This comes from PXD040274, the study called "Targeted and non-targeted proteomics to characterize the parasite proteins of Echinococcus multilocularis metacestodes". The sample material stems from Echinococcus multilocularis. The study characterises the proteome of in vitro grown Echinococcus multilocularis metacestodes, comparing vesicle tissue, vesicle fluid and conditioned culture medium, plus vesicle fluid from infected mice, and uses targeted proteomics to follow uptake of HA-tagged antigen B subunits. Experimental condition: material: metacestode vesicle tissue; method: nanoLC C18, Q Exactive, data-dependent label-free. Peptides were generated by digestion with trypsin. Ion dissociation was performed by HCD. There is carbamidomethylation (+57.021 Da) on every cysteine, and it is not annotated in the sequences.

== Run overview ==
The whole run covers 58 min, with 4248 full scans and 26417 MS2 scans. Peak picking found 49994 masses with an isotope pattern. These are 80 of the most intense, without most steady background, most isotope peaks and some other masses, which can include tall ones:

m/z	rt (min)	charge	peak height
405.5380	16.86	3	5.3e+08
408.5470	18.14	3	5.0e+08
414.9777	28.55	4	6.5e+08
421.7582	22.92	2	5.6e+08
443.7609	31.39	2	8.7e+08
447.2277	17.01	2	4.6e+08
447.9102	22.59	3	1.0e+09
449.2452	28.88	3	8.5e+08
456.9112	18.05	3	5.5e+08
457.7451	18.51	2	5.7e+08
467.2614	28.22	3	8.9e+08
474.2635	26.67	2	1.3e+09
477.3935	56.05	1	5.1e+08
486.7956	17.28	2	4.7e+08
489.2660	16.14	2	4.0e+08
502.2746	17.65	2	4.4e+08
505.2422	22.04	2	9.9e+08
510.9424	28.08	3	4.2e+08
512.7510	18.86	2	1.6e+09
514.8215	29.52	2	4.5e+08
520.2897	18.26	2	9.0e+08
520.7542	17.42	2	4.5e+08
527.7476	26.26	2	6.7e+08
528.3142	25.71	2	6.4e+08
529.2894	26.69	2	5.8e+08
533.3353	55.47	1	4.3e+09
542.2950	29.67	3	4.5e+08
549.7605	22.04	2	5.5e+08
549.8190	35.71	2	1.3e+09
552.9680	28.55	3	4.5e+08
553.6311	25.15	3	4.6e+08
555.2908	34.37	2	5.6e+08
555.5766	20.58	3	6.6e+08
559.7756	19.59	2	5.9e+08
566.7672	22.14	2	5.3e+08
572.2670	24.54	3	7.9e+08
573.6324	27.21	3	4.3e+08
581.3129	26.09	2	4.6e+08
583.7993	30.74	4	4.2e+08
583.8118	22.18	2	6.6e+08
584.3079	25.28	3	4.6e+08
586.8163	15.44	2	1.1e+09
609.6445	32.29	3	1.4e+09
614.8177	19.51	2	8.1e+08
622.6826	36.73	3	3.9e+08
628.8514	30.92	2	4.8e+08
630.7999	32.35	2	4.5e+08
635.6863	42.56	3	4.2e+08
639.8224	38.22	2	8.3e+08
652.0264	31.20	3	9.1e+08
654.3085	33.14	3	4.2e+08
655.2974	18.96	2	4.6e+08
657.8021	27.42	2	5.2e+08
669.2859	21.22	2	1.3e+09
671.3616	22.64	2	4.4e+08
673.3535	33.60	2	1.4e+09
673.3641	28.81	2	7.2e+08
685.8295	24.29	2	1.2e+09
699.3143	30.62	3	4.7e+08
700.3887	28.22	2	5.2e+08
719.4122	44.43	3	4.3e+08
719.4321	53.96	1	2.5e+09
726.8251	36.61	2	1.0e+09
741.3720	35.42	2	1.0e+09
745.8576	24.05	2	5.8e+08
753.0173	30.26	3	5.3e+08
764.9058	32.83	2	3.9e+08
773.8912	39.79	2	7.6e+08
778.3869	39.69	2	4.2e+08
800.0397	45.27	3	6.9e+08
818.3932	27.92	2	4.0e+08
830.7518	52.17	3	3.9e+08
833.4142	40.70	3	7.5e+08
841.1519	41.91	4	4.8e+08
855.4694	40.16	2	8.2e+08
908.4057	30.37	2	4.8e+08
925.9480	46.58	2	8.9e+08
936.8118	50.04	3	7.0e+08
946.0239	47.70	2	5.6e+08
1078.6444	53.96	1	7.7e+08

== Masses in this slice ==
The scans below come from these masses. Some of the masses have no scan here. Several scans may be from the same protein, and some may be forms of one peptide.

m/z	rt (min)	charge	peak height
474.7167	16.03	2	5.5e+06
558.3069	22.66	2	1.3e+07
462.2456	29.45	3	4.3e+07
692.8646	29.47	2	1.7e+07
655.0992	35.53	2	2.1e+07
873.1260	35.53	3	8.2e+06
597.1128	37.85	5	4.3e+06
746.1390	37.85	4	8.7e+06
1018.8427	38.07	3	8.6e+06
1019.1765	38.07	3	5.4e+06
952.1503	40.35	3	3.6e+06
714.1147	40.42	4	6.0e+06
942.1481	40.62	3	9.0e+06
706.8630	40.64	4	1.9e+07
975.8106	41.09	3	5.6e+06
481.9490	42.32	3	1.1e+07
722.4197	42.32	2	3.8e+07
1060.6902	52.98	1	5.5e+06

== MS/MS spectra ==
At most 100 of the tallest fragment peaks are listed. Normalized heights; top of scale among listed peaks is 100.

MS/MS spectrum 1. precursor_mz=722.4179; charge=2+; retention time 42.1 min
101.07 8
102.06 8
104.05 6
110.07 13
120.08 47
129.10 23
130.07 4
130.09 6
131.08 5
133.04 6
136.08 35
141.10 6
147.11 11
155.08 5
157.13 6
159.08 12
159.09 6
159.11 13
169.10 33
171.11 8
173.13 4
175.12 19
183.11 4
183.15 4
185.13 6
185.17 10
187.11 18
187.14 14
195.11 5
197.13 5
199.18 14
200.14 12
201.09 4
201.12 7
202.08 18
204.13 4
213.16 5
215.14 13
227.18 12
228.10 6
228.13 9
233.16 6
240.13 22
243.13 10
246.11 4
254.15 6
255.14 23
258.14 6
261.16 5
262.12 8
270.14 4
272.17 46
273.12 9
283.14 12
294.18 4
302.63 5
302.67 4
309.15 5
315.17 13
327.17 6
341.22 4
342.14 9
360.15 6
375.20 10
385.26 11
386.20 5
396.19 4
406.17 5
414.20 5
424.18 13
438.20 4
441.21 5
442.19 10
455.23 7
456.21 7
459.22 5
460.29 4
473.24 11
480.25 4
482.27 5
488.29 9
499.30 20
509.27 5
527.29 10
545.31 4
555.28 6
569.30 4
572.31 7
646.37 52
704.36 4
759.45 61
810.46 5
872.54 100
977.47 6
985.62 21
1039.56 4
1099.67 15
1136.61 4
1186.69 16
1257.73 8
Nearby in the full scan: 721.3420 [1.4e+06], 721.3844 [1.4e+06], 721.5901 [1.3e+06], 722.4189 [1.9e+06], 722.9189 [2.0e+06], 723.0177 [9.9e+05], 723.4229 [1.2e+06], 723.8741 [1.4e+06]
Explained peaks: 175.12 (y1) | 272.17 (y2) | 385.26 (y3) | 499.30 (y4) | 646.37 (y5) | 759.45 (y6) | 872.54 (y7) | 985.62 (y8) | 1099.67 (y9) | 1186.69 (y10) | 1257.73 (y11) | 187.11 (b2) | 258.14 (b3) | 459.22 (b5) | 572.31 (b6) | 255.14 (y2-NH3) | 482.27 (y4-NH3) | 169.10 (b2-H2O) | 240.13 (b3-H2O) | 327.17 (b4-H2O) | 441.21 (b5-H2O) | 442.19 (b5-NH3) | 555.28 (b6-NH3) | 159.11 (a2) | 131.08 (internal SA-CO) | 159.08 (internal SA) | 199.18 (internal IL-CO) | 200.14 (internal NI-CO) | 202.08 (internal SN) | 227.18 (internal IL) | 228.10 (internal SAS-H2O) | 228.13 (internal NI) | 233.16 (internal LF-CO) | 246.11 (internal SAS) | 261.16 (internal LF) | 262.12 (internal FN) | 273.12 (internal ASN) | 315.17 (internal SNI) | 341.22 (internal NIL) | 360.15 (internal SASN) | 375.20 (internal LFN) | 386.20 (internal ASNI) | 488.29 (internal LLFN) | 120.08 (F immonium)
Possible peptides: {"VSASNILLFNIPR": 0.99}
From: Nucleolin (EmuJ_000462200, A0A068Y5C6)

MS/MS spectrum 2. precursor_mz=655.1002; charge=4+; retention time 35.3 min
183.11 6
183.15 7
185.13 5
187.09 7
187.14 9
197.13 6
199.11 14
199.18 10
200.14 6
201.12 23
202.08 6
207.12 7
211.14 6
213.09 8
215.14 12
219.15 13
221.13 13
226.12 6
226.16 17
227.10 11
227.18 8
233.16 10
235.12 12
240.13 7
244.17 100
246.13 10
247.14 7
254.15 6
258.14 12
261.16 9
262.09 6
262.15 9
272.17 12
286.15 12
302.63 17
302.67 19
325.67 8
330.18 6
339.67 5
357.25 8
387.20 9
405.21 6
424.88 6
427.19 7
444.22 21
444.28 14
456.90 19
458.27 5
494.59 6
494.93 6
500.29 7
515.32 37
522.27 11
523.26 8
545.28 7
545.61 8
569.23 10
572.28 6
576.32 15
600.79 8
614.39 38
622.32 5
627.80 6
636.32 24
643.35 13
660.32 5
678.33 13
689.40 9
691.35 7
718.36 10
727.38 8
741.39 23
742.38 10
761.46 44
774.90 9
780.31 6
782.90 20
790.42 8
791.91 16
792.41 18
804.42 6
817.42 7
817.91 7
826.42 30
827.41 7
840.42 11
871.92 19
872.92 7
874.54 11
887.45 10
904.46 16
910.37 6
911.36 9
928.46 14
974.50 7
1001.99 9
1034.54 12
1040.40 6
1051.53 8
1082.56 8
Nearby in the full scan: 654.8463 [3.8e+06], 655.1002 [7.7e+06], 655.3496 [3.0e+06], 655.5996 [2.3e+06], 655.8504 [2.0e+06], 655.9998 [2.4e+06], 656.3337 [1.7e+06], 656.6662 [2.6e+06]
Explained peaks: 244.17 (y2) | 357.25 (y3) | 444.28 (y4) | 515.32 (y5) | 614.39 (y6) | 761.46 (y7) | 874.54 (y8) | 202.08 (b2) | 330.18 (b3) | 444.22 (b4) | 678.33 (b6) | 339.67 (b6^2+) | 600.79 (b11^2+) | 636.32 (b12^2+) | 456.90 (b13^3+) | 741.39 (b14^2+) | 494.59 (b14^3+) | 791.91 (b15^2+) | 871.92 (b16^2+) | 928.46 (b17^2+) | 1001.99 (b18^2+) | 1051.53 (b19^2+) | 226.16 (y2-H2O) | 427.19 (b4-NH3) | 523.26 (b5-H2O) | 660.32 (b6-H2O) | 627.80 (b12-NH3^2+) | 782.90 (b15-H2O^2+) | 183.11 (internal SL-H2O) | 183.15 (internal PL-CO) | 187.14 (internal LT-CO) | 197.13 (internal LT-H2O) | 201.12 (internal SL) | 207.12 (internal PH-CO) | 211.14 (internal PL) | 213.09 (internal PD) | 215.14 (internal LT) | 219.15 (internal FV-CO) | 233.16 (internal LF-CO) | 235.12 (internal PH) | 240.13 (internal VAS-H2O) | 247.14 (internal FV) | 258.14 (internal VAS) | 261.16 (internal LF) | 262.09 (internal TC) | 405.21 (internal FVAS) | 494.93 (b14^3+ isotope) | 792.41 (b15^2+ isotope)
Possible peptides: {"SNKNPHPGRPDAPLTCLFVASLPK at M+1": 0.99}
From: Nucleolin (EmuJ_000462200, A0A068Y5C6)

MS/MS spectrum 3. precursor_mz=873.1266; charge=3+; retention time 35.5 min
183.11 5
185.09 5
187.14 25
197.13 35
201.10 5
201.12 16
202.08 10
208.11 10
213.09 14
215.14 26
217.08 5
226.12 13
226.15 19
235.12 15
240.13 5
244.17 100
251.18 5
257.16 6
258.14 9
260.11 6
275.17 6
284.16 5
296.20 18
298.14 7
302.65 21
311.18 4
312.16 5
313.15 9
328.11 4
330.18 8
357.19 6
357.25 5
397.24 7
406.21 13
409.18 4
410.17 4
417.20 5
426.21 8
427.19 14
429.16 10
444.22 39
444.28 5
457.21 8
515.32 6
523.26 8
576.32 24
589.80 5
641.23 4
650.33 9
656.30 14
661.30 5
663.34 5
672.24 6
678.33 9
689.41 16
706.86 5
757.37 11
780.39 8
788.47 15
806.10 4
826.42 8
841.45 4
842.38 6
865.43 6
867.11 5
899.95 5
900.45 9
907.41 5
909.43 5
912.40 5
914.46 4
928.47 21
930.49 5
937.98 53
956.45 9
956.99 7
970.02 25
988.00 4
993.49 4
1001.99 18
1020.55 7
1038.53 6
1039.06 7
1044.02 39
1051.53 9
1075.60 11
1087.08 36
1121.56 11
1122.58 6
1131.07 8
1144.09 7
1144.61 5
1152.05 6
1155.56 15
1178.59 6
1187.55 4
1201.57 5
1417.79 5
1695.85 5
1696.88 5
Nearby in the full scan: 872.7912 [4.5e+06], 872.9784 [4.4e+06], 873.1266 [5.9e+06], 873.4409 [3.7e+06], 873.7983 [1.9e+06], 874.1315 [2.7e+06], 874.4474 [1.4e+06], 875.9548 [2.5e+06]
Explained peaks: 244.17 (y2) | 357.25 (y3) | 444.28 (y4) | 515.32 (y5) | 970.02 (y18^2+) | 1087.08 (y20^2+) | 1144.09 (y21^2+) | 202.08 (b2) | 330.18 (b3) | 444.22 (b4) | 678.33 (b6) | 928.47 (b17^2+) | 1001.99 (b18^2+) | 1051.53 (b19^2+) | 226.15 (y2-H2O) | 312.16 (b3-H2O) | 313.15 (b3-NH3) | 426.21 (b4-H2O) | 427.19 (b4-NH3) | 523.26 (b5-H2O) | 661.30 (b6-NH3) | 757.37 (b7-H2O) | 993.49 (b18-NH3^2+) | 1121.56 (b21-H2O^2+) | 1178.59 (b22-NH3^2+) | 867.11 (p-NH3^3+) | 240.13 (internal VAS-H2O) | 258.14 (internal VAS) | 311.18 (internal PGR) | 357.19 (internal NKN)
Possible peptides: {"SNKNPHPGRPDAPLTCLFVASLPK at M+1": 0.90}
From: Nucleolin (EmuJ_000462200, A0A068Y5C6)

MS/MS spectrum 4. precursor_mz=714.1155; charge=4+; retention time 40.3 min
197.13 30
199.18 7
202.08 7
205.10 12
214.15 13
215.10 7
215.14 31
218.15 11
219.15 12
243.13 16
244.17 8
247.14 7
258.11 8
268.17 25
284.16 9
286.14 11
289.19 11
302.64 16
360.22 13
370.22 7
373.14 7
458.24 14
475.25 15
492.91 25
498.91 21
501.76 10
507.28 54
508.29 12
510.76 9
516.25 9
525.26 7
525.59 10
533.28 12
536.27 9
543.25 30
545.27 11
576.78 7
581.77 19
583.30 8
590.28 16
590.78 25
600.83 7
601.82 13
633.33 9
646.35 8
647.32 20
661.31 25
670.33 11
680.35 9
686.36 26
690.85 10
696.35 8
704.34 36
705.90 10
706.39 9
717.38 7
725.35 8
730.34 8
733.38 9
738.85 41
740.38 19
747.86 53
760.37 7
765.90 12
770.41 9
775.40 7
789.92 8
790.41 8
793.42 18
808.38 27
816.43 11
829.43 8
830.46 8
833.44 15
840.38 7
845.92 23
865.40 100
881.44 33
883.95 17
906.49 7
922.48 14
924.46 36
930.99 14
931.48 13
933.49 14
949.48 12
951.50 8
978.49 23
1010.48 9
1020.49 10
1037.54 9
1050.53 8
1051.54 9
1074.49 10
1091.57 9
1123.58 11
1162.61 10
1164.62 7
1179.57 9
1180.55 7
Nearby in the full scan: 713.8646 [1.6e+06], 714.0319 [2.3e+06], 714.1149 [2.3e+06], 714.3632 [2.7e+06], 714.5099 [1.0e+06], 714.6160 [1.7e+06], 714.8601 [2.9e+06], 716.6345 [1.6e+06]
Explained peaks: 218.15 (y2) | 289.19 (y3) | 360.22 (y4) | 475.25 (y5) | 590.28 (y6) | 661.31 (y7) | 808.38 (y8) | 865.40 (y9) | 978.49 (y10) | 1091.57 (y11) | 1162.61 (y12) | 370.22 (b3) | 507.28 (b4) | 733.38 (b6) | 933.49 (b8) | 510.76 (b9^2+) | 1180.55 (b10) | 590.78 (b10^2+) | 647.32 (b11^2+) | 704.34 (b12^2+) | 747.86 (b13^2+) | 498.91 (b13^3+) | 845.92 (b15^2+) | 881.44 (b16^2+) | 1051.54 (y21-H2O^2+) | 458.24 (b8-H2O^2+) | 501.76 (b9-H2O^2+) | 581.77 (b10-H2O^2+) | 738.85 (b13-H2O^2+) | 1123.58 (b21-NH3^2+) | 197.13 (internal PV) | 202.08 (internal NS) | 205.10 (internal GF) | 258.11 (internal DAA) | 268.17 (internal PVA) | 284.16 (internal SPV) | 373.14 (internal ADDA)
Possible peptides: {"RNVHPESISCINSPVALLGFADDAAAK at M+1": 0.99}
From: Nucleolin (EmuJ_000462200, A0A068Y5C6)

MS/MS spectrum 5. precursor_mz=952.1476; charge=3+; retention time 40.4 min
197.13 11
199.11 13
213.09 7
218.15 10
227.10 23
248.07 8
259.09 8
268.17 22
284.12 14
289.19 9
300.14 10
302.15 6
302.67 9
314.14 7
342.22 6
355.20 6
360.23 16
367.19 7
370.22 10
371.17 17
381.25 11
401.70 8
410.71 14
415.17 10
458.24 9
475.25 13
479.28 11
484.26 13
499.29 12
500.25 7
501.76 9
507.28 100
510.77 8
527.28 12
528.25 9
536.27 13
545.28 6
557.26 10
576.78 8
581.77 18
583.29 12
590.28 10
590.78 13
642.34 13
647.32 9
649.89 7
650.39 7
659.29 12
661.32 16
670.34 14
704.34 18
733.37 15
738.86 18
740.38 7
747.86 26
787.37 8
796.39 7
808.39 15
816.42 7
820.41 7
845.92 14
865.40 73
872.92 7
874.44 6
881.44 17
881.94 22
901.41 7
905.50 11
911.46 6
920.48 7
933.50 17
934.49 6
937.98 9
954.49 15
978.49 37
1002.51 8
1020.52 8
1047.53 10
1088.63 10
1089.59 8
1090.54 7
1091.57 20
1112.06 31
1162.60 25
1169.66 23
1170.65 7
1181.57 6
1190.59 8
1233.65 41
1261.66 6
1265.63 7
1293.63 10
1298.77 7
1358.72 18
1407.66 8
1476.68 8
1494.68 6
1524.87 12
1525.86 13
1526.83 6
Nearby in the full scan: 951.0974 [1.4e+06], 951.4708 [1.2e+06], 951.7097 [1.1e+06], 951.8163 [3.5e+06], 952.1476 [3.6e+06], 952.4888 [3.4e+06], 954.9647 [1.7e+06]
Explained peaks: 218.15 (y2) | 289.19 (y3) | 360.23 (y4) | 475.25 (y5) | 590.28 (y6) | 661.32 (y7) | 808.39 (y8) | 865.40 (y9) | 978.49 (y10) | 1091.57 (y11) | 1162.60 (y12) | 1261.66 (y13) | 1358.72 (y14) | 370.22 (b3) | 507.28 (b4) | 302.67 (b5^2+) | 733.37 (b6) | 367.19 (b6^2+) | 820.41 (b7) | 410.71 (b7^2+) | 933.50 (b8) | 1020.52 (b9) | 510.77 (b9^2+) | 590.78 (b10^2+) | 1293.63 (b11) | 647.32 (b11^2+) | 1407.66 (b12) | 704.34 (b12^2+) | 747.86 (b13^2+) | 796.39 (b14^2+) | 845.92 (b15^2+) | 881.44 (b16^2+) | 937.98 (b17^2+) | 401.70 (b7-H2O^2+) | 458.24 (b8-H2O^2+) | 1002.51 (b9-H2O) | 501.76 (b9-H2O^2+) | 581.77 (b10-H2O^2+) | 1476.68 (b13-H2O) | 738.86 (b13-H2O^2+) | 787.37 (b14-H2O^2+) | 872.92 (b16-NH3^2+) | 342.22 (a3) | 479.28 (a4) | 197.13 (internal PV) | 199.11 (internal PE-CO) | 227.10 (internal PE) | 248.07 (internal SC) | 268.17 (internal PVA) | 314.14 (internal PES) | 355.20 (internal SPVA) | 381.25 (internal PVAL) | 881.94 (b16^2+ isotope)
Possible peptides: {"RNVHPESISCINSPVALLGFADDAAAK at M+2": 0.99}
From: Nucleolin (EmuJ_000462200, A0A068Y5C6)

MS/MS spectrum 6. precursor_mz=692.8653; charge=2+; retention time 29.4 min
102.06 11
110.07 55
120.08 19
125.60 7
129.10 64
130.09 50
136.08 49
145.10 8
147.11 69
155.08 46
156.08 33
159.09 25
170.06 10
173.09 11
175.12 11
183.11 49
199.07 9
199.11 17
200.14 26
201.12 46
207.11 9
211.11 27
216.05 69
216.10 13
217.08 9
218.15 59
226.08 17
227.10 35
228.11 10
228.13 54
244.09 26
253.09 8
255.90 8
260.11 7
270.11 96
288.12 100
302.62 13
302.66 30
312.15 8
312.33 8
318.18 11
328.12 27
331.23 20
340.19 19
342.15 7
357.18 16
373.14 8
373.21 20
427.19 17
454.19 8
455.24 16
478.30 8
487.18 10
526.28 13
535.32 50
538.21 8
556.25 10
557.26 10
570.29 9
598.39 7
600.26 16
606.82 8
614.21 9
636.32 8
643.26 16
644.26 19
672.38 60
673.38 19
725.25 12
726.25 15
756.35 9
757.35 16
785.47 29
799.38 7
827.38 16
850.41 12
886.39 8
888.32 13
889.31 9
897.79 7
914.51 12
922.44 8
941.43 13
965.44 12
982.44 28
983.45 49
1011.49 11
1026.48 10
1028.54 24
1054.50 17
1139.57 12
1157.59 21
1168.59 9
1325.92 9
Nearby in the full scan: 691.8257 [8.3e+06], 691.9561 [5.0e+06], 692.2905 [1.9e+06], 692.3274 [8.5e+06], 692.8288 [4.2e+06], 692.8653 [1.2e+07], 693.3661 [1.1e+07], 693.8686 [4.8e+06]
Explained peaks: 147.11 (y1) | 218.15 (y2) | 331.23 (y3) | 478.30 (y4) | 535.32 (y5) | 672.38 (y6) | 785.47 (y7) | 914.51 (y8) | 1028.54 (y9) | 1157.59 (y10) | 636.32 (y11^2+) | 228.13 (b2) | 357.18 (b3) | 600.26 (b5) | 850.41 (b7) | 1054.50 (b9) | 129.10 (y1-H2O) | 130.09 (y1-NH3) | 201.12 (y2-NH3) | 1139.57 (y10-H2O) | 570.29 (y10-H2O^2+) | 211.11 (b2-NH3) | 454.19 (b4-NH3) | 200.14 (a2) | 318.18 (internal GFL) | 342.15 (internal HGF) | 373.14 (internal ENE) | 455.24 (internal LHGF) | 487.18 (internal NENE) | 102.06 (E immonium) | 110.07 (H immonium) | 120.08 (F immonium)
Possible peptides: {"LNENELHGFLAK": 0.99}
From: Nucleolin (EmuJ_000462200, A0A068Y5C6)

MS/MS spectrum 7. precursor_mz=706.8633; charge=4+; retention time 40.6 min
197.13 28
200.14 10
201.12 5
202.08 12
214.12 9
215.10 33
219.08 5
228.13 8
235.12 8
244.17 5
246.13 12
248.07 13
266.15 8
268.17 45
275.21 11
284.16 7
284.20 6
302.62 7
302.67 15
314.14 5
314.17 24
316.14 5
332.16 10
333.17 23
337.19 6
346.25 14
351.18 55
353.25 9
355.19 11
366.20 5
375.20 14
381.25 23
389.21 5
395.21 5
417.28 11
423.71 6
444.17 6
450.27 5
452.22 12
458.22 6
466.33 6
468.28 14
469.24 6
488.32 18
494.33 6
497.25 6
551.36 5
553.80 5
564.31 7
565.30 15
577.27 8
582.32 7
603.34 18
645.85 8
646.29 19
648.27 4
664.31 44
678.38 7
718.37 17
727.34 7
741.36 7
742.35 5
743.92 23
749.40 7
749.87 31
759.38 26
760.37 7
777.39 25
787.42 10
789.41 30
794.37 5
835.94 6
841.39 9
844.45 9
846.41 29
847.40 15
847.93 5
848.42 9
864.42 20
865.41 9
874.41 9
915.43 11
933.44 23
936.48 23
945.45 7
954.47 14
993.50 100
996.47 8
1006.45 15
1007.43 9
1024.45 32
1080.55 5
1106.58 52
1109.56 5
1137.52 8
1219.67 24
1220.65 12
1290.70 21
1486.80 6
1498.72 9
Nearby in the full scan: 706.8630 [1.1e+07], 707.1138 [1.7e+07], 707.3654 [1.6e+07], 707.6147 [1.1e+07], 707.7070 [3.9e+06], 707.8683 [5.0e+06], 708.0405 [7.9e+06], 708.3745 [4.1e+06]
Explained peaks: 275.21 (y2) | 346.25 (y3) | 417.28 (y4) | 488.32 (y5) | 603.34 (y6) | 718.37 (y7) | 789.41 (y8) | 395.21 (y8^2+) | 936.48 (y9) | 993.50 (y10) | 497.25 (y10^2+) | 1106.58 (y11) | 553.80 (y11^2+) | 1219.67 (y12) | 1290.70 (y13) | 645.85 (y13^2+) | 743.92 (y15^2+) | 787.42 (y16^2+) | 844.45 (y17^2+) | 214.12 (b2) | 351.18 (b3) | 577.27 (b5) | 664.31 (b6) | 777.39 (b7) | 864.42 (b8) | 1024.45 (b9) | 1137.52 (b10) | 835.94 (y17-NH3^2+) | 333.17 (b3-H2O) | 646.29 (b6-H2O) | 759.38 (b7-H2O) | 760.37 (b7-NH3) | 846.41 (b8-H2O) | 847.40 (b8-NH3) | 423.71 (b8-H2O^2+) | 1006.45 (b9-H2O) | 1007.43 (b9-NH3) | 794.37 (b15-H2O^2+) | 197.13 (internal PV) | 200.14 (internal AK) | 201.12 (internal SI) | 202.08 (internal NS) | 228.13 (internal IN) | 235.12 (internal HP) | 248.07 (internal SC) | 266.15 (internal SPV-H2O) | 268.17 (internal PVA) | 284.16 (internal SPV) | 284.20 (internal VAL) | 314.14 (internal PES) | 355.19 (internal SPVA) | 381.25 (internal PVAL) | 494.33 (internal PVALL) | 551.36 (internal PVALLG)
Possible peptides: {"NVHPESISCINSPVALLGFADDAAAKK": 0.99}
From: Nucleolin (EmuJ_000462200, A0A068Y5C6)

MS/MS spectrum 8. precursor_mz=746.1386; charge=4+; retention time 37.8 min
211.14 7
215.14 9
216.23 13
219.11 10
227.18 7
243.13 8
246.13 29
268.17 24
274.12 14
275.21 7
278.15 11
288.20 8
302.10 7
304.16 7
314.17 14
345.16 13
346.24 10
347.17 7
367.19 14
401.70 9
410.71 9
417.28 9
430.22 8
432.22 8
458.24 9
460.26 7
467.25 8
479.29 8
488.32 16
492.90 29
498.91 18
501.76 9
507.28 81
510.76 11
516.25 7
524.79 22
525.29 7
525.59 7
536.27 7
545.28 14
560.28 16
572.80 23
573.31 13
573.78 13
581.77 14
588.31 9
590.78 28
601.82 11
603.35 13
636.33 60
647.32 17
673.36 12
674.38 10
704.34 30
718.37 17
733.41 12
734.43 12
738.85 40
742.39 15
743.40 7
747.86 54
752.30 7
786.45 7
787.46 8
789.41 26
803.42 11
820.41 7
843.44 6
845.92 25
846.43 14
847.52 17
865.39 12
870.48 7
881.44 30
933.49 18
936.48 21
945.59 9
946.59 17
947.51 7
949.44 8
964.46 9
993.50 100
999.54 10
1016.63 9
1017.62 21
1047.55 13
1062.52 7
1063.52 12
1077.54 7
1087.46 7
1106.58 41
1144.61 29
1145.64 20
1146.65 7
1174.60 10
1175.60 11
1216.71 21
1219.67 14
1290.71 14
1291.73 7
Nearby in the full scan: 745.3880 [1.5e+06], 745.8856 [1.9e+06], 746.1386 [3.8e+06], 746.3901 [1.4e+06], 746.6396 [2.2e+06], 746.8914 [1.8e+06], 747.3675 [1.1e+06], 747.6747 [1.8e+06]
Explained peaks: 275.21 (y2) | 346.24 (y3) | 417.28 (y4) | 488.32 (y5) | 603.35 (y6) | 718.37 (y7) | 789.41 (y8) | 936.48 (y9) | 993.50 (y10) | 1106.58 (y11) | 1219.67 (y12) | 1290.71 (y13) | 525.29 (y16^3+) | 507.28 (b4) | 367.19 (b6^2+) | 820.41 (b7) | 410.71 (b7^2+) | 933.49 (b8) | 467.25 (b8^2+) | 510.76 (b9^2+) | 590.78 (b10^2+) | 647.32 (b11^2+) | 704.34 (b12^2+) | 747.86 (b13^2+) | 498.91 (b13^3+) | 845.92 (b15^2+) | 881.44 (b16^2+) | 545.28 (y11-NH3^2+) | 601.82 (y12-NH3^2+) | 401.70 (b7-H2O^2+) | 458.24 (b8-H2O^2+) | 501.76 (b9-H2O^2+) | 581.77 (b10-H2O^2+) | 738.85 (b13-H2O^2+) | 479.29 (a4) | 219.11 (internal FA) | 227.18 (internal LL) | 246.13 (internal CI-CO) | 268.17 (internal PVA) | 274.12 (internal CI) | 302.10 (internal ADD)
Possible peptides: {"RNVHPESISCINSPVALLGFADDAAAKK at M+1": 0.99}
From: Nucleolin (EmuJ_000462200, A0A068Y5C6)

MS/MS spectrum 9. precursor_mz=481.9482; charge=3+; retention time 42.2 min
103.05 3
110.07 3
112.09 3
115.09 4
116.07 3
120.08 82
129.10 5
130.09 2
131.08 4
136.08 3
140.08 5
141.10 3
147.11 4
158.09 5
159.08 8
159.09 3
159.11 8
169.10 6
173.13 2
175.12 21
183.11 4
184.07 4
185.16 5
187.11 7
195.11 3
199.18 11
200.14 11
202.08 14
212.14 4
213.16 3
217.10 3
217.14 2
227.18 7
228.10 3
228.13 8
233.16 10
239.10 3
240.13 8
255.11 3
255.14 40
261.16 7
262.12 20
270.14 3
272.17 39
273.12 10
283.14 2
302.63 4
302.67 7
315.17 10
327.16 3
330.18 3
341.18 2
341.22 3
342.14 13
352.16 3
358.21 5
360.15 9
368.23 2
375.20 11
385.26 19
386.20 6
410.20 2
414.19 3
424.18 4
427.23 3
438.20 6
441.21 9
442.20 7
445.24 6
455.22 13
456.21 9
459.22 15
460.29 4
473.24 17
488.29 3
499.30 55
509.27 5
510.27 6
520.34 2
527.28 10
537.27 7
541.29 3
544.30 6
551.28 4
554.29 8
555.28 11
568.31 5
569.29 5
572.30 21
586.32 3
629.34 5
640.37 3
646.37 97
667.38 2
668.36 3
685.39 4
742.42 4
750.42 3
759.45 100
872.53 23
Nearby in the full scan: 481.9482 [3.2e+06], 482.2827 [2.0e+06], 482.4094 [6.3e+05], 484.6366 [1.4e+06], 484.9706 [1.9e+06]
Same neutral mass as scan 1, at another charge and at about the same time. Shared peaks include scan 1's b6, y1, y2, y3, y4, y5, y6 and y7.
Explained peaks: 175.12 (y1) | 272.17 (y2) | 385.26 (y3) | 499.30 (y4) | 646.37 (y5) | 759.45 (y6) | 872.53 (y7) | 187.11 (b2) | 459.22 (b5) | 572.30 (b6) | 685.39 (b7) | 158.09 (y1-NH3) | 255.14 (y2-NH3) | 368.23 (y3-NH3) | 629.34 (y5-NH3) | 742.42 (y6-NH3) | 169.10 (b2-H2O) | 240.13 (b3-H2O) | 327.16 (b4-H2O) | 441.21 (b5-H2O) | 554.29 (b6-H2O) | 555.28 (b6-NH3) | 667.38 (b7-H2O) | 668.36 (b7-NH3) | 159.11 (a2) | 544.30 (a6) | 131.08 (internal SA-CO) | 159.08 (internal SA) | 184.07 (internal SN-H2O) | 199.18 (internal IL-CO) | 200.14 (internal NI-CO) | 202.08 (internal SN) | 227.18 (internal IL) | 228.13 (internal NI) | 233.16 (internal LF-CO) | 261.16 (internal LF) | 262.12 (internal FN) | 273.12 (internal ASN) | 315.17 (internal SNI) | 360.15 (internal SASN) | 375.20 (internal LFN) | 386.20 (internal ASNI) | 488.29 (internal LLFN) | 112.09 (R-NH3 immonium) | 120.08 (F immonium)
Possible peptides: {"VSASNILLFNIPR": 0.99}
From: Nucleolin (EmuJ_000462200, A0A068Y5C6)

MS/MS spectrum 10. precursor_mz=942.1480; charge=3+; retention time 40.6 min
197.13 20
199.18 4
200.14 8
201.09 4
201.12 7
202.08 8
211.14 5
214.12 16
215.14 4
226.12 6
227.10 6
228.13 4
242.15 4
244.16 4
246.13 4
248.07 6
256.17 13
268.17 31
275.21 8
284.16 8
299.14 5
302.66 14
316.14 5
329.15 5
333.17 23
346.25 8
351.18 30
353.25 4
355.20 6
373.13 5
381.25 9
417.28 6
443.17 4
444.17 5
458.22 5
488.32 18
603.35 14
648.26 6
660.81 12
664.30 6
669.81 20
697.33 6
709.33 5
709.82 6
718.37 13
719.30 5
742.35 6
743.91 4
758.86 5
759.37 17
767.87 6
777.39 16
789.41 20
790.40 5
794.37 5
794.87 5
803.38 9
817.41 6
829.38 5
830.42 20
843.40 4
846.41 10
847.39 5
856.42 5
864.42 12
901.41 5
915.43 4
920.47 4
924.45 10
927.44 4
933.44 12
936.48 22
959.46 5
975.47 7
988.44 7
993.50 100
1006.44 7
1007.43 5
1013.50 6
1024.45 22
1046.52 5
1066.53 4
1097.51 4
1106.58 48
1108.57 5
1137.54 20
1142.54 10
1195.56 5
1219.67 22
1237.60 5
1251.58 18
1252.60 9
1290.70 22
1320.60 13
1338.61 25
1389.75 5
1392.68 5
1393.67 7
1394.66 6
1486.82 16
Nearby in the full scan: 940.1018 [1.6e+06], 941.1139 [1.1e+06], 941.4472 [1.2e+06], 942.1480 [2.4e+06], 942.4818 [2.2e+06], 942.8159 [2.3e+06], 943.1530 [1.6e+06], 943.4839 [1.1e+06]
Same neutral mass as scan 7, in a different charge state and at about the same time. Shared peaks include scan 7's y7, y8, y9, y10, y11, y12, y13 and y15^2+.
Explained peaks: 275.21 (y2) | 346.25 (y3) | 417.28 (y4) | 488.32 (y5) | 603.35 (y6) | 718.37 (y7) | 789.41 (y8) | 936.48 (y9) | 993.50 (y10) | 1106.58 (y11) | 1219.67 (y12) | 1290.70 (y13) | 1486.82 (y15) | 743.91 (y15^2+) | 214.12 (b2) | 351.18 (b3) | 664.30 (b6) | 777.39 (b7) | 864.42 (b8) | 1024.45 (b9) | 1137.54 (b10) | 1251.58 (b11) | 1338.61 (b12) | 669.81 (b12^2+) | 767.87 (b14^2+) | 803.38 (b15^2+) | 333.17 (b3-H2O) | 846.41 (b8-H2O) | 847.39 (b8-NH3) | 1006.44 (b9-H2O) | 1007.43 (b9-NH3) | 1320.60 (b12-H2O) | 660.81 (b12-H2O^2+) | 709.33 (b13-H2O^2+) | 709.82 (b13-NH3^2+) | 758.86 (b14-H2O^2+) | 794.37 (b15-H2O^2+) | 794.87 (b15-NH3^2+) | 1195.56 (b23-H2O^2+) | 197.13 (internal PV) | 200.14 (internal AK) | 201.12 (internal SI) | 202.08 (internal NS) | 227.10 (internal PE) | 228.13 (internal IN) | 248.07 (internal SC) | 268.17 (internal PVA) | 284.16 (internal SPV) | 299.14 (internal NSP) | 329.15 (internal DAAA) | 355.20 (internal SPVA) | 373.13 (internal ADDA) | 381.25 (internal PVAL)
Possible peptides: {"NVHPESISCINSPVALLGFADDAAAKK": 0.99}
From: Nucleolin (EmuJ_000462200, A0A068Y5C6)

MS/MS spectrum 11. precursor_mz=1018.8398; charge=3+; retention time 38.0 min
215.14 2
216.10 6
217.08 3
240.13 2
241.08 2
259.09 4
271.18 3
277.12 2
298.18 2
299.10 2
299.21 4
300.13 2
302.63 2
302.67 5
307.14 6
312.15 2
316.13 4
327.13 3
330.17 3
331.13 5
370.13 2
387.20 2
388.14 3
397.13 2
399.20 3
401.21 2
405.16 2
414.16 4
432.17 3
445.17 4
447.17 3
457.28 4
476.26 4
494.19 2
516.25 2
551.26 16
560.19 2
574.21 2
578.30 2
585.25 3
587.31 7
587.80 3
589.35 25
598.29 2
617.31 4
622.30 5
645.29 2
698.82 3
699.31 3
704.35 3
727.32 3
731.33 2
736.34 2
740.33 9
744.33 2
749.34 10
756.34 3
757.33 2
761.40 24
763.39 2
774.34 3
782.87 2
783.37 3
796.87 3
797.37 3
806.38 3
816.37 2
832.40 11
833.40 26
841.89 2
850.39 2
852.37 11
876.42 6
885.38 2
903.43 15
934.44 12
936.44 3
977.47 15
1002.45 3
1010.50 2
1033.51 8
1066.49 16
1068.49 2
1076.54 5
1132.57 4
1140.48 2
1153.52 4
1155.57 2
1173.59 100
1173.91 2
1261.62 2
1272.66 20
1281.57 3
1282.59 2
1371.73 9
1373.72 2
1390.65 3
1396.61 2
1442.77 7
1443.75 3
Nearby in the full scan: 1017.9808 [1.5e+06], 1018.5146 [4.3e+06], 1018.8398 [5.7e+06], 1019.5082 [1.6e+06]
Explained peaks: 476.26 (y4) | 589.35 (y5) | 761.40 (y7) | 876.42 (y8) | 977.47 (y9) | 1076.54 (y10) | 1173.59 (y11) | 587.31 (y11^2+) | 1272.66 (y12) | 1371.73 (y13) | 1442.77 (y14) | 299.21 (b3) | 457.28 (b5) | 617.31 (b6) | 704.35 (b7) | 832.40 (b9) | 903.43 (b10) | 1066.49 (b11) | 1153.52 (b12) | 1396.61 (b14) | 698.82 (b14^2+) | 749.34 (b15^2+) | 271.18 (y2-NH3) | 1155.57 (y11-H2O) | 578.30 (y11-H2O^2+) | 744.33 (b8-NH3) | 740.33 (b15-H2O^2+) | 796.87 (b16-H2O^2+) | 797.37 (b16-NH3^2+) | 215.14 (internal TL) | 216.10 (internal SQ) | 217.08 (internal DT) | 298.18 (internal PVT) | 312.15 (internal DTL-H2O) | 330.17 (internal DTL) | 331.13 (internal SQD) | 401.21 (internal DTLA) | 432.17 (internal SQDT) | 494.19 (internal YSQD) | 585.25 (internal PVTDGD) | 833.40 (b9 isotope)
Possible peptides: {"KAVSACSGAAYSQDTLAVVPVTDGDIGMIR at M+2": 0.98}
From: Nucleolin (EmuJ_000462200, A0A068Y5C6)

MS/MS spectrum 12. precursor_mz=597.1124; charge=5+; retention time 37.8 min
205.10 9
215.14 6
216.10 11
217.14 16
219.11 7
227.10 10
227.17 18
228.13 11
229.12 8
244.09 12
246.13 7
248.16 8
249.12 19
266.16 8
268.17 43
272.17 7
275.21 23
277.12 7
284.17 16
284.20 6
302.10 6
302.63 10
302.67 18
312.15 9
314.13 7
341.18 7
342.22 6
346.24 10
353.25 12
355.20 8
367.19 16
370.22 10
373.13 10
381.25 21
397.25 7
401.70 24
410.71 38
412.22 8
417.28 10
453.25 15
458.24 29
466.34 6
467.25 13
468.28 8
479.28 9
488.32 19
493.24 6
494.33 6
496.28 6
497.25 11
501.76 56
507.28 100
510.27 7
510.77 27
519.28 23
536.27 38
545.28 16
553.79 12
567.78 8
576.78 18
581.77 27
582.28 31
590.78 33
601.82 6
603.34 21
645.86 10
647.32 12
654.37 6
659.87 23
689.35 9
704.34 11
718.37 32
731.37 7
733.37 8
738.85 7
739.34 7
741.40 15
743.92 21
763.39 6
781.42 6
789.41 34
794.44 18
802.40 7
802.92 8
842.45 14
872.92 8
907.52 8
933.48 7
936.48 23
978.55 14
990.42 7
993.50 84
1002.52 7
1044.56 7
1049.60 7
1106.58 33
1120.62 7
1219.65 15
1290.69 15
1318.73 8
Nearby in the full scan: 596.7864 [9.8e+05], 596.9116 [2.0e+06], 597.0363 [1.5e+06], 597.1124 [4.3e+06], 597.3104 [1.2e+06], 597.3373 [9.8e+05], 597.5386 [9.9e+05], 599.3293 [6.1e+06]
Explained peaks: 275.21 (y2) | 346.24 (y3) | 417.28 (y4) | 488.32 (y5) | 603.34 (y6) | 718.37 (y7) | 789.41 (y8) | 936.48 (y9) | 993.50 (y10) | 497.25 (y10^2+) | 1106.58 (y11) | 553.79 (y11^2+) | 1219.65 (y12) | 1290.69 (y13) | 645.86 (y13^2+) | 743.92 (y15^2+) | 496.28 (y15^3+) | 370.22 (b3) | 507.28 (b4) | 302.67 (b5^2+) | 733.37 (b6) | 367.19 (b6^2+) | 410.71 (b7^2+) | 933.48 (b8) | 467.25 (b8^2+) | 510.77 (b9^2+) | 590.78 (b10^2+) | 647.32 (b11^2+) | 704.34 (b12^2+) | 545.28 (y11-NH3^2+) | 601.82 (y12-NH3^2+) | 802.40 (b7-H2O) | 401.70 (b7-H2O^2+) | 458.24 (b8-H2O^2+) | 1002.52 (b9-H2O) | 501.76 (b9-H2O^2+) | 581.77 (b10-H2O^2+) | 738.85 (b13-H2O^2+) | 739.34 (b13-NH3^2+) | 872.92 (b16-NH3^2+) | 342.22 (a3) | 479.28 (a4) | 205.10 (internal GF) | 219.11 (internal FA) | 227.10 (internal PE) | 227.17 (internal LL) | 228.13 (internal IN) | 268.17 (internal PVA) | 302.10 (internal ADD) | 314.13 (internal PES) | 355.20 (internal SPVA) | 373.13 (internal ADDA) | 381.25 (internal PVAL) | 412.22 (internal INSP) | 494.33 (internal PVALL) | 582.28 (b10-H2O^2+ isotope)
Possible peptides: {"RNVHPESISCINSPVALLGFADDAAAKK at M+1": 0.99}
From: Nucleolin (EmuJ_000462200, A0A068Y5C6)

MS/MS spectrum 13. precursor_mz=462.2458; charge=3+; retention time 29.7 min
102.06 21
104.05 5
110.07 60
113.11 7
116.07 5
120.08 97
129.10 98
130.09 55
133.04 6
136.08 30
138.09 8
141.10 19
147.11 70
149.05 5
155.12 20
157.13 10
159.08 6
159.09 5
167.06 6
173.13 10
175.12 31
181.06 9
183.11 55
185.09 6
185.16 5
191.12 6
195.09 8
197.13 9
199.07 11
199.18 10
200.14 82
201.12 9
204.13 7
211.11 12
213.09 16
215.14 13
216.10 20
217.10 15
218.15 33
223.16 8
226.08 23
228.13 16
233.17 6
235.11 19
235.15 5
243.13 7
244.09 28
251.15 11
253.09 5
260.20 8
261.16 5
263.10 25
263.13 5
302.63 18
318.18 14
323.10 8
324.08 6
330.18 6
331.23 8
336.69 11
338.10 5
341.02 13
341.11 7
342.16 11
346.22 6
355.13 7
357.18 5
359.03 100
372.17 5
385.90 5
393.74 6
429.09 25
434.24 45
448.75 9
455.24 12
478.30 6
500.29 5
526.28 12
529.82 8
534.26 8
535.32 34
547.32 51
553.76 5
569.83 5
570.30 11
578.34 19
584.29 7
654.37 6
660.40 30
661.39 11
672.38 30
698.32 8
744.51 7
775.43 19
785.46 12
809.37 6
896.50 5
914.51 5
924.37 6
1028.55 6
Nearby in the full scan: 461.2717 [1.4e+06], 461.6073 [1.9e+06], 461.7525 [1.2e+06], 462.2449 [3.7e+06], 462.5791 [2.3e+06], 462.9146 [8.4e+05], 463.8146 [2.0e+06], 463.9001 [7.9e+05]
Same neutral mass as scan 6, at another charge and at about the same time. The peaks in common include scan 6's y2, y3, y4, y5, y6, y7, y8 and y9.
Explained peaks: 147.11 (y1) | 218.15 (y2) | 331.23 (y3) | 478.30 (y4) | 535.32 (y5) | 672.38 (y6) | 336.69 (y6^2+) | 785.46 (y7) | 914.51 (y8) | 1028.55 (y9) | 228.13 (b2) | 357.18 (b3) | 584.29 (b10^2+) | 129.10 (y1-H2O) | 130.09 (y1-NH3) | 201.12 (y2-NH3) | 896.50 (y8-H2O) | 448.75 (y8-H2O^2+) | 570.30 (y10-H2O^2+) | 211.11 (b2-NH3) | 200.14 (a2) | 318.18 (internal GFL) | 342.16 (internal HGF) | 455.24 (internal LHGF) | 102.06 (E immonium) | 110.07 (H immonium) | 120.08 (F immonium)
Possible peptides: {"LNENELHGFLAK": 0.99}
From: Nucleolin (EmuJ_000462200, A0A068Y5C6)

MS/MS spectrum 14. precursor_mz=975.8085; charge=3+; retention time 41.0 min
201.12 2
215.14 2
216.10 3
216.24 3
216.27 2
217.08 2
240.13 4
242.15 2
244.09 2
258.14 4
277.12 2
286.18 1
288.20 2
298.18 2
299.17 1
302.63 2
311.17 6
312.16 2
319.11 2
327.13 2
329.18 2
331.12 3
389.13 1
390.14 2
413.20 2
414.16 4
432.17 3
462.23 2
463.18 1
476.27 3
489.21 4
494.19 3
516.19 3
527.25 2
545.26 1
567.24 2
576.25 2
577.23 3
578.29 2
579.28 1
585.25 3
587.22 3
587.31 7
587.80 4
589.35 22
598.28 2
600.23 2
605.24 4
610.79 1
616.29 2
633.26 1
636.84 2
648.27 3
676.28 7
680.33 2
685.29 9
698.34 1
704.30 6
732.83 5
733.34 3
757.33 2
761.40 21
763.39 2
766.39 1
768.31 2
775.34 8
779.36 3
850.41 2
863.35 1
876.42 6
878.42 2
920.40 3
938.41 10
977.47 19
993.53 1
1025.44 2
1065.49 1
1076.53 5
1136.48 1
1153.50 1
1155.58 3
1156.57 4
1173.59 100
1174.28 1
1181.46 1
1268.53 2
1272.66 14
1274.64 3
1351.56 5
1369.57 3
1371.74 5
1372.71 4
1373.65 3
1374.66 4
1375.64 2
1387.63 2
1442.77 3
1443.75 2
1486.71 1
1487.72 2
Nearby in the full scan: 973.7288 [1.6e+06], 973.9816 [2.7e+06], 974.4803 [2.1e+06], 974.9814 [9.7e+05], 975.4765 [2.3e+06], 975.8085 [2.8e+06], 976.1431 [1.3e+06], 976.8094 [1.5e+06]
Explained peaks: 288.20 (y2) | 476.27 (y4) | 589.35 (y5) | 761.40 (y7) | 876.42 (y8) | 977.47 (y9) | 1076.53 (y10) | 1173.59 (y11) | 587.31 (y11^2+) | 1272.66 (y12) | 636.84 (y12^2+) | 1371.74 (y13) | 1442.77 (y14) | 258.14 (b3) | 329.18 (b4) | 489.21 (b5) | 576.25 (b6) | 633.26 (b7) | 704.30 (b8) | 775.34 (b9) | 938.41 (b10) | 1025.44 (b11) | 1153.50 (b12) | 1268.53 (b13) | 1369.57 (b14) | 1155.58 (y11-H2O) | 1156.57 (y11-NH3) | 578.29 (y11-H2O^2+) | 240.13 (b3-H2O) | 311.17 (b4-H2O) | 757.33 (b9-H2O) | 920.40 (b10-H2O) | 1136.48 (b12-NH3) | 1351.56 (b14-H2O) | 201.12 (internal VT) | 215.14 (internal TL) | 216.10 (internal SQ) | 217.08 (internal DT) | 244.09 (internal QD) | 286.18 (internal TLA) | 298.18 (internal PVT) | 319.11 (internal SAC) | 389.13 (internal TDGD) | 413.20 (internal PVTD) | 432.17 (internal SQDT) | 494.19 (internal YSQD) | 585.25 (internal PVTDGD)
Possible peptides: {"AVSACSGAAYSQDTLAVVPVTDGDIGMIR at M+1": 0.99}
From: Nucleolin (EmuJ_000462200, A0A068Y5C6)

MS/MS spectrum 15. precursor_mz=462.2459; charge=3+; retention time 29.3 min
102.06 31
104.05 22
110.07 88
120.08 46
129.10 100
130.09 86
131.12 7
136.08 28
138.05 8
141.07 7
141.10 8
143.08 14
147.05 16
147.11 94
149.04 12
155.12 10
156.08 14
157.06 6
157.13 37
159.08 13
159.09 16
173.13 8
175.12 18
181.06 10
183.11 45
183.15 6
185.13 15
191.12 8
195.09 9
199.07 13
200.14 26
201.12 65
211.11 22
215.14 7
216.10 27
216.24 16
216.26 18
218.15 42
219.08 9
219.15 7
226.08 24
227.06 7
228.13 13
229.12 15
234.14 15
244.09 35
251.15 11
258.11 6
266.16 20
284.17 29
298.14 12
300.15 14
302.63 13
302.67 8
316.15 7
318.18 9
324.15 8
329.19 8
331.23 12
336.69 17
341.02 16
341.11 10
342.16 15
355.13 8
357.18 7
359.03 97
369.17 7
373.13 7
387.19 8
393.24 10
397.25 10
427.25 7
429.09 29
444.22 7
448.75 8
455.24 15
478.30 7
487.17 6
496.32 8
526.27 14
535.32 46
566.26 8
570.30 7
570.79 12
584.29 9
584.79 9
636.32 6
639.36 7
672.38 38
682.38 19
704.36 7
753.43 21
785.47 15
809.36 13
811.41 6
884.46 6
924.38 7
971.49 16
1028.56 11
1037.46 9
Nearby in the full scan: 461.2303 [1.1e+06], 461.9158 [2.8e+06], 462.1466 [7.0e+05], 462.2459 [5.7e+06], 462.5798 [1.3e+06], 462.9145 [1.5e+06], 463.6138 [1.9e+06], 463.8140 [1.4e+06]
The same neutral mass as scan 6, at another charge and at about the same time. Recurring here: scan 6's y2, y3, y4, y5, y6, y7, y9 and y11^2+.
Explained peaks: 147.11 (y1) | 218.15 (y2) | 331.23 (y3) | 478.30 (y4) | 535.32 (y5) | 672.38 (y6) | 336.69 (y6^2+) | 785.47 (y7) | 393.24 (y7^2+) | 1028.56 (y9) | 636.32 (y11^2+) | 228.13 (b2) | 357.18 (b3) | 584.29 (b10^2+) | 129.10 (y1-H2O) | 130.09 (y1-NH3) | 201.12 (y2-NH3) | 448.75 (y8-H2O^2+) | 570.30 (y10-H2O^2+) | 570.79 (y10-NH3^2+) | 211.11 (b2-NH3) | 1037.46 (b9-NH3) | 200.14 (a2) | 318.18 (internal GFL) | 342.16 (internal HGF) | 355.13 (internal ENE-H2O) | 373.13 (internal ENE) | 455.24 (internal LHGF) | 102.06 (E immonium) | 110.07 (H immonium) | 120.08 (F immonium) | 584.79 (b10^2+ isotope)
Possible peptides: {"LNENELHGFLAK": 0.99}
From: Nucleolin (EmuJ_000462200, A0A068Y5C6)

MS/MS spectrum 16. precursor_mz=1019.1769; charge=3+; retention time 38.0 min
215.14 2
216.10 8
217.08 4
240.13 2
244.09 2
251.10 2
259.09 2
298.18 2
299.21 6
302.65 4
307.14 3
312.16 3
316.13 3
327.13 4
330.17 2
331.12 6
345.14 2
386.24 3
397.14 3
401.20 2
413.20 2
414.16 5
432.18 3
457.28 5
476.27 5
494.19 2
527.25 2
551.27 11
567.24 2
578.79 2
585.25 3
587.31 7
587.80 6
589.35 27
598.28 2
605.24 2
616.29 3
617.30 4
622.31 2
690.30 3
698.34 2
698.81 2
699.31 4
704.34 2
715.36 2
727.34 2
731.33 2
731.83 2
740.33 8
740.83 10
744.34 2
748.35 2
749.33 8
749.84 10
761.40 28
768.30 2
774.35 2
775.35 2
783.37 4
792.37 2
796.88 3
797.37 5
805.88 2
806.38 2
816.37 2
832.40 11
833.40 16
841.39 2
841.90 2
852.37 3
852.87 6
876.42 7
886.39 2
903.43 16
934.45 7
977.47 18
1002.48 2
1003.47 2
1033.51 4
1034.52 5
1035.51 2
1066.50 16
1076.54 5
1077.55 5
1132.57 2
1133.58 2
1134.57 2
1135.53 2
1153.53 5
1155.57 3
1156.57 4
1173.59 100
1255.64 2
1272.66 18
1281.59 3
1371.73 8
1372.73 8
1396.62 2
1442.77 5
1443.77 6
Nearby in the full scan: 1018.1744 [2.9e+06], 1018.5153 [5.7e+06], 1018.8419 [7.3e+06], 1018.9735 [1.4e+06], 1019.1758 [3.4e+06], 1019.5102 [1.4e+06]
Explained peaks: 476.27 (y4) | 589.35 (y5) | 761.40 (y7) | 876.42 (y8) | 977.47 (y9) | 1076.54 (y10) | 1173.59 (y11) | 1272.66 (y12) | 1371.73 (y13) | 1442.77 (y14) | 299.21 (b3) | 386.24 (b4) | 457.28 (b5) | 617.30 (b6) | 704.34 (b7) | 832.40 (b9) | 903.43 (b10) | 1066.50 (b11) | 1153.53 (b12) | 1281.59 (b13) | 1396.62 (b14) | 698.81 (b14^2+) | 749.33 (b15^2+) | 805.88 (b16^2+) | 841.39 (b17^2+) | 1155.57 (y11-H2O) | 1156.57 (y11-NH3) | 1255.64 (y12-NH3) | 690.30 (b14-NH3^2+) | 740.33 (b15-H2O^2+) | 740.83 (b15-NH3^2+) | 796.88 (b16-H2O^2+) | 215.14 (internal TL) | 216.10 (internal SQ) | 217.08 (internal DT) | 244.09 (internal QD) | 251.10 (internal YS) | 298.18 (internal PVT) | 312.16 (internal DTL-H2O) | 327.13 (internal QDT-H2O) | 330.17 (internal DTL) | 331.12 (internal SQD) | 345.14 (internal QDT) | 401.20 (internal DTLA) | 413.20 (internal PVTD) | 494.19 (internal YSQD) | 585.25 (internal PVTDGD) | 699.31 (b14^2+ isotope) | 749.84 (b15^2+ isotope) | 797.37 (b16-H2O^2+ isotope) | 806.38 (b16^2+ isotope) | 833.40 (b9 isotope) | 841.90 (b17^2+ isotope) | 1077.55 (y10 isotope) | 1372.73 (y13 isotope) | 1443.77 (y14 isotope)
Possible peptides: {"KAVSACSGAAYSQDTLAVVPVTDGDIGMIR at M+3": 0.99}
From: Nucleolin (EmuJ_000462200, A0A068Y5C6)

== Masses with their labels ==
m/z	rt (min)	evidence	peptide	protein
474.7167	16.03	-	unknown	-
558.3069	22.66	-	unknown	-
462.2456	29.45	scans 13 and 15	LNENELHGFLAK	Nucleolin (A0A068Y5C6)
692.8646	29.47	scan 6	LNENELHGFLAK	Nucleolin (A0A068Y5C6)
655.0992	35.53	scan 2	SNKNPHPGRPDAPLTCLFVASLPK at M+1	Nucleolin (A0A068Y5C6)
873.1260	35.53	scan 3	SNKNPHPGRPDAPLTCLFVASLPK at M+1	Nucleolin (A0A068Y5C6)
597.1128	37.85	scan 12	RNVHPESISCINSPVALLGFADDAAAKK at M+1	Nucleolin (A0A068Y5C6)
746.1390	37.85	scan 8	RNVHPESISCINSPVALLGFADDAAAKK at M+1	Nucleolin (A0A068Y5C6)
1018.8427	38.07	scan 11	KAVSACSGAAYSQDTLAVVPVTDGDIGMIR at M+2	Nucleolin (A0A068Y5C6)
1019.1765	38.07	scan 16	KAVSACSGAAYSQDTLAVVPVTDGDIGMIR at M+3	Nucleolin (A0A068Y5C6)
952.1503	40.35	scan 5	RNVHPESISCINSPVALLGFADDAAAK at M+2	Nucleolin (A0A068Y5C6)
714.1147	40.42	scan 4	RNVHPESISCINSPVALLGFADDAAAK at M+1	Nucleolin (A0A068Y5C6)
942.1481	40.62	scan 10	NVHPESISCINSPVALLGFADDAAAKK	Nucleolin (A0A068Y5C6)
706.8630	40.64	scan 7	NVHPESISCINSPVALLGFADDAAAKK	Nucleolin (A0A068Y5C6)
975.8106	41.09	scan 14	AVSACSGAAYSQDTLAVVPVTDGDIGMIR at M+1	Nucleolin (A0A068Y5C6)
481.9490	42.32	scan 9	VSASNILLFNIPR	Nucleolin (A0A068Y5C6)
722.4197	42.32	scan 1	VSASNILLFNIPR	Nucleolin (A0A068Y5C6)
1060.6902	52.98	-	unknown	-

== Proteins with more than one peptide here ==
- Scans 1, 2, 3, 4, 5, 6, 7, 8, 9, 10, 11, 12, 13, 14, 15 and 16: 8 peptides of Nucleolin (EmuJ_000462200, A0A068Y5C6). These scans cover residues 151-256 of its 634 residues.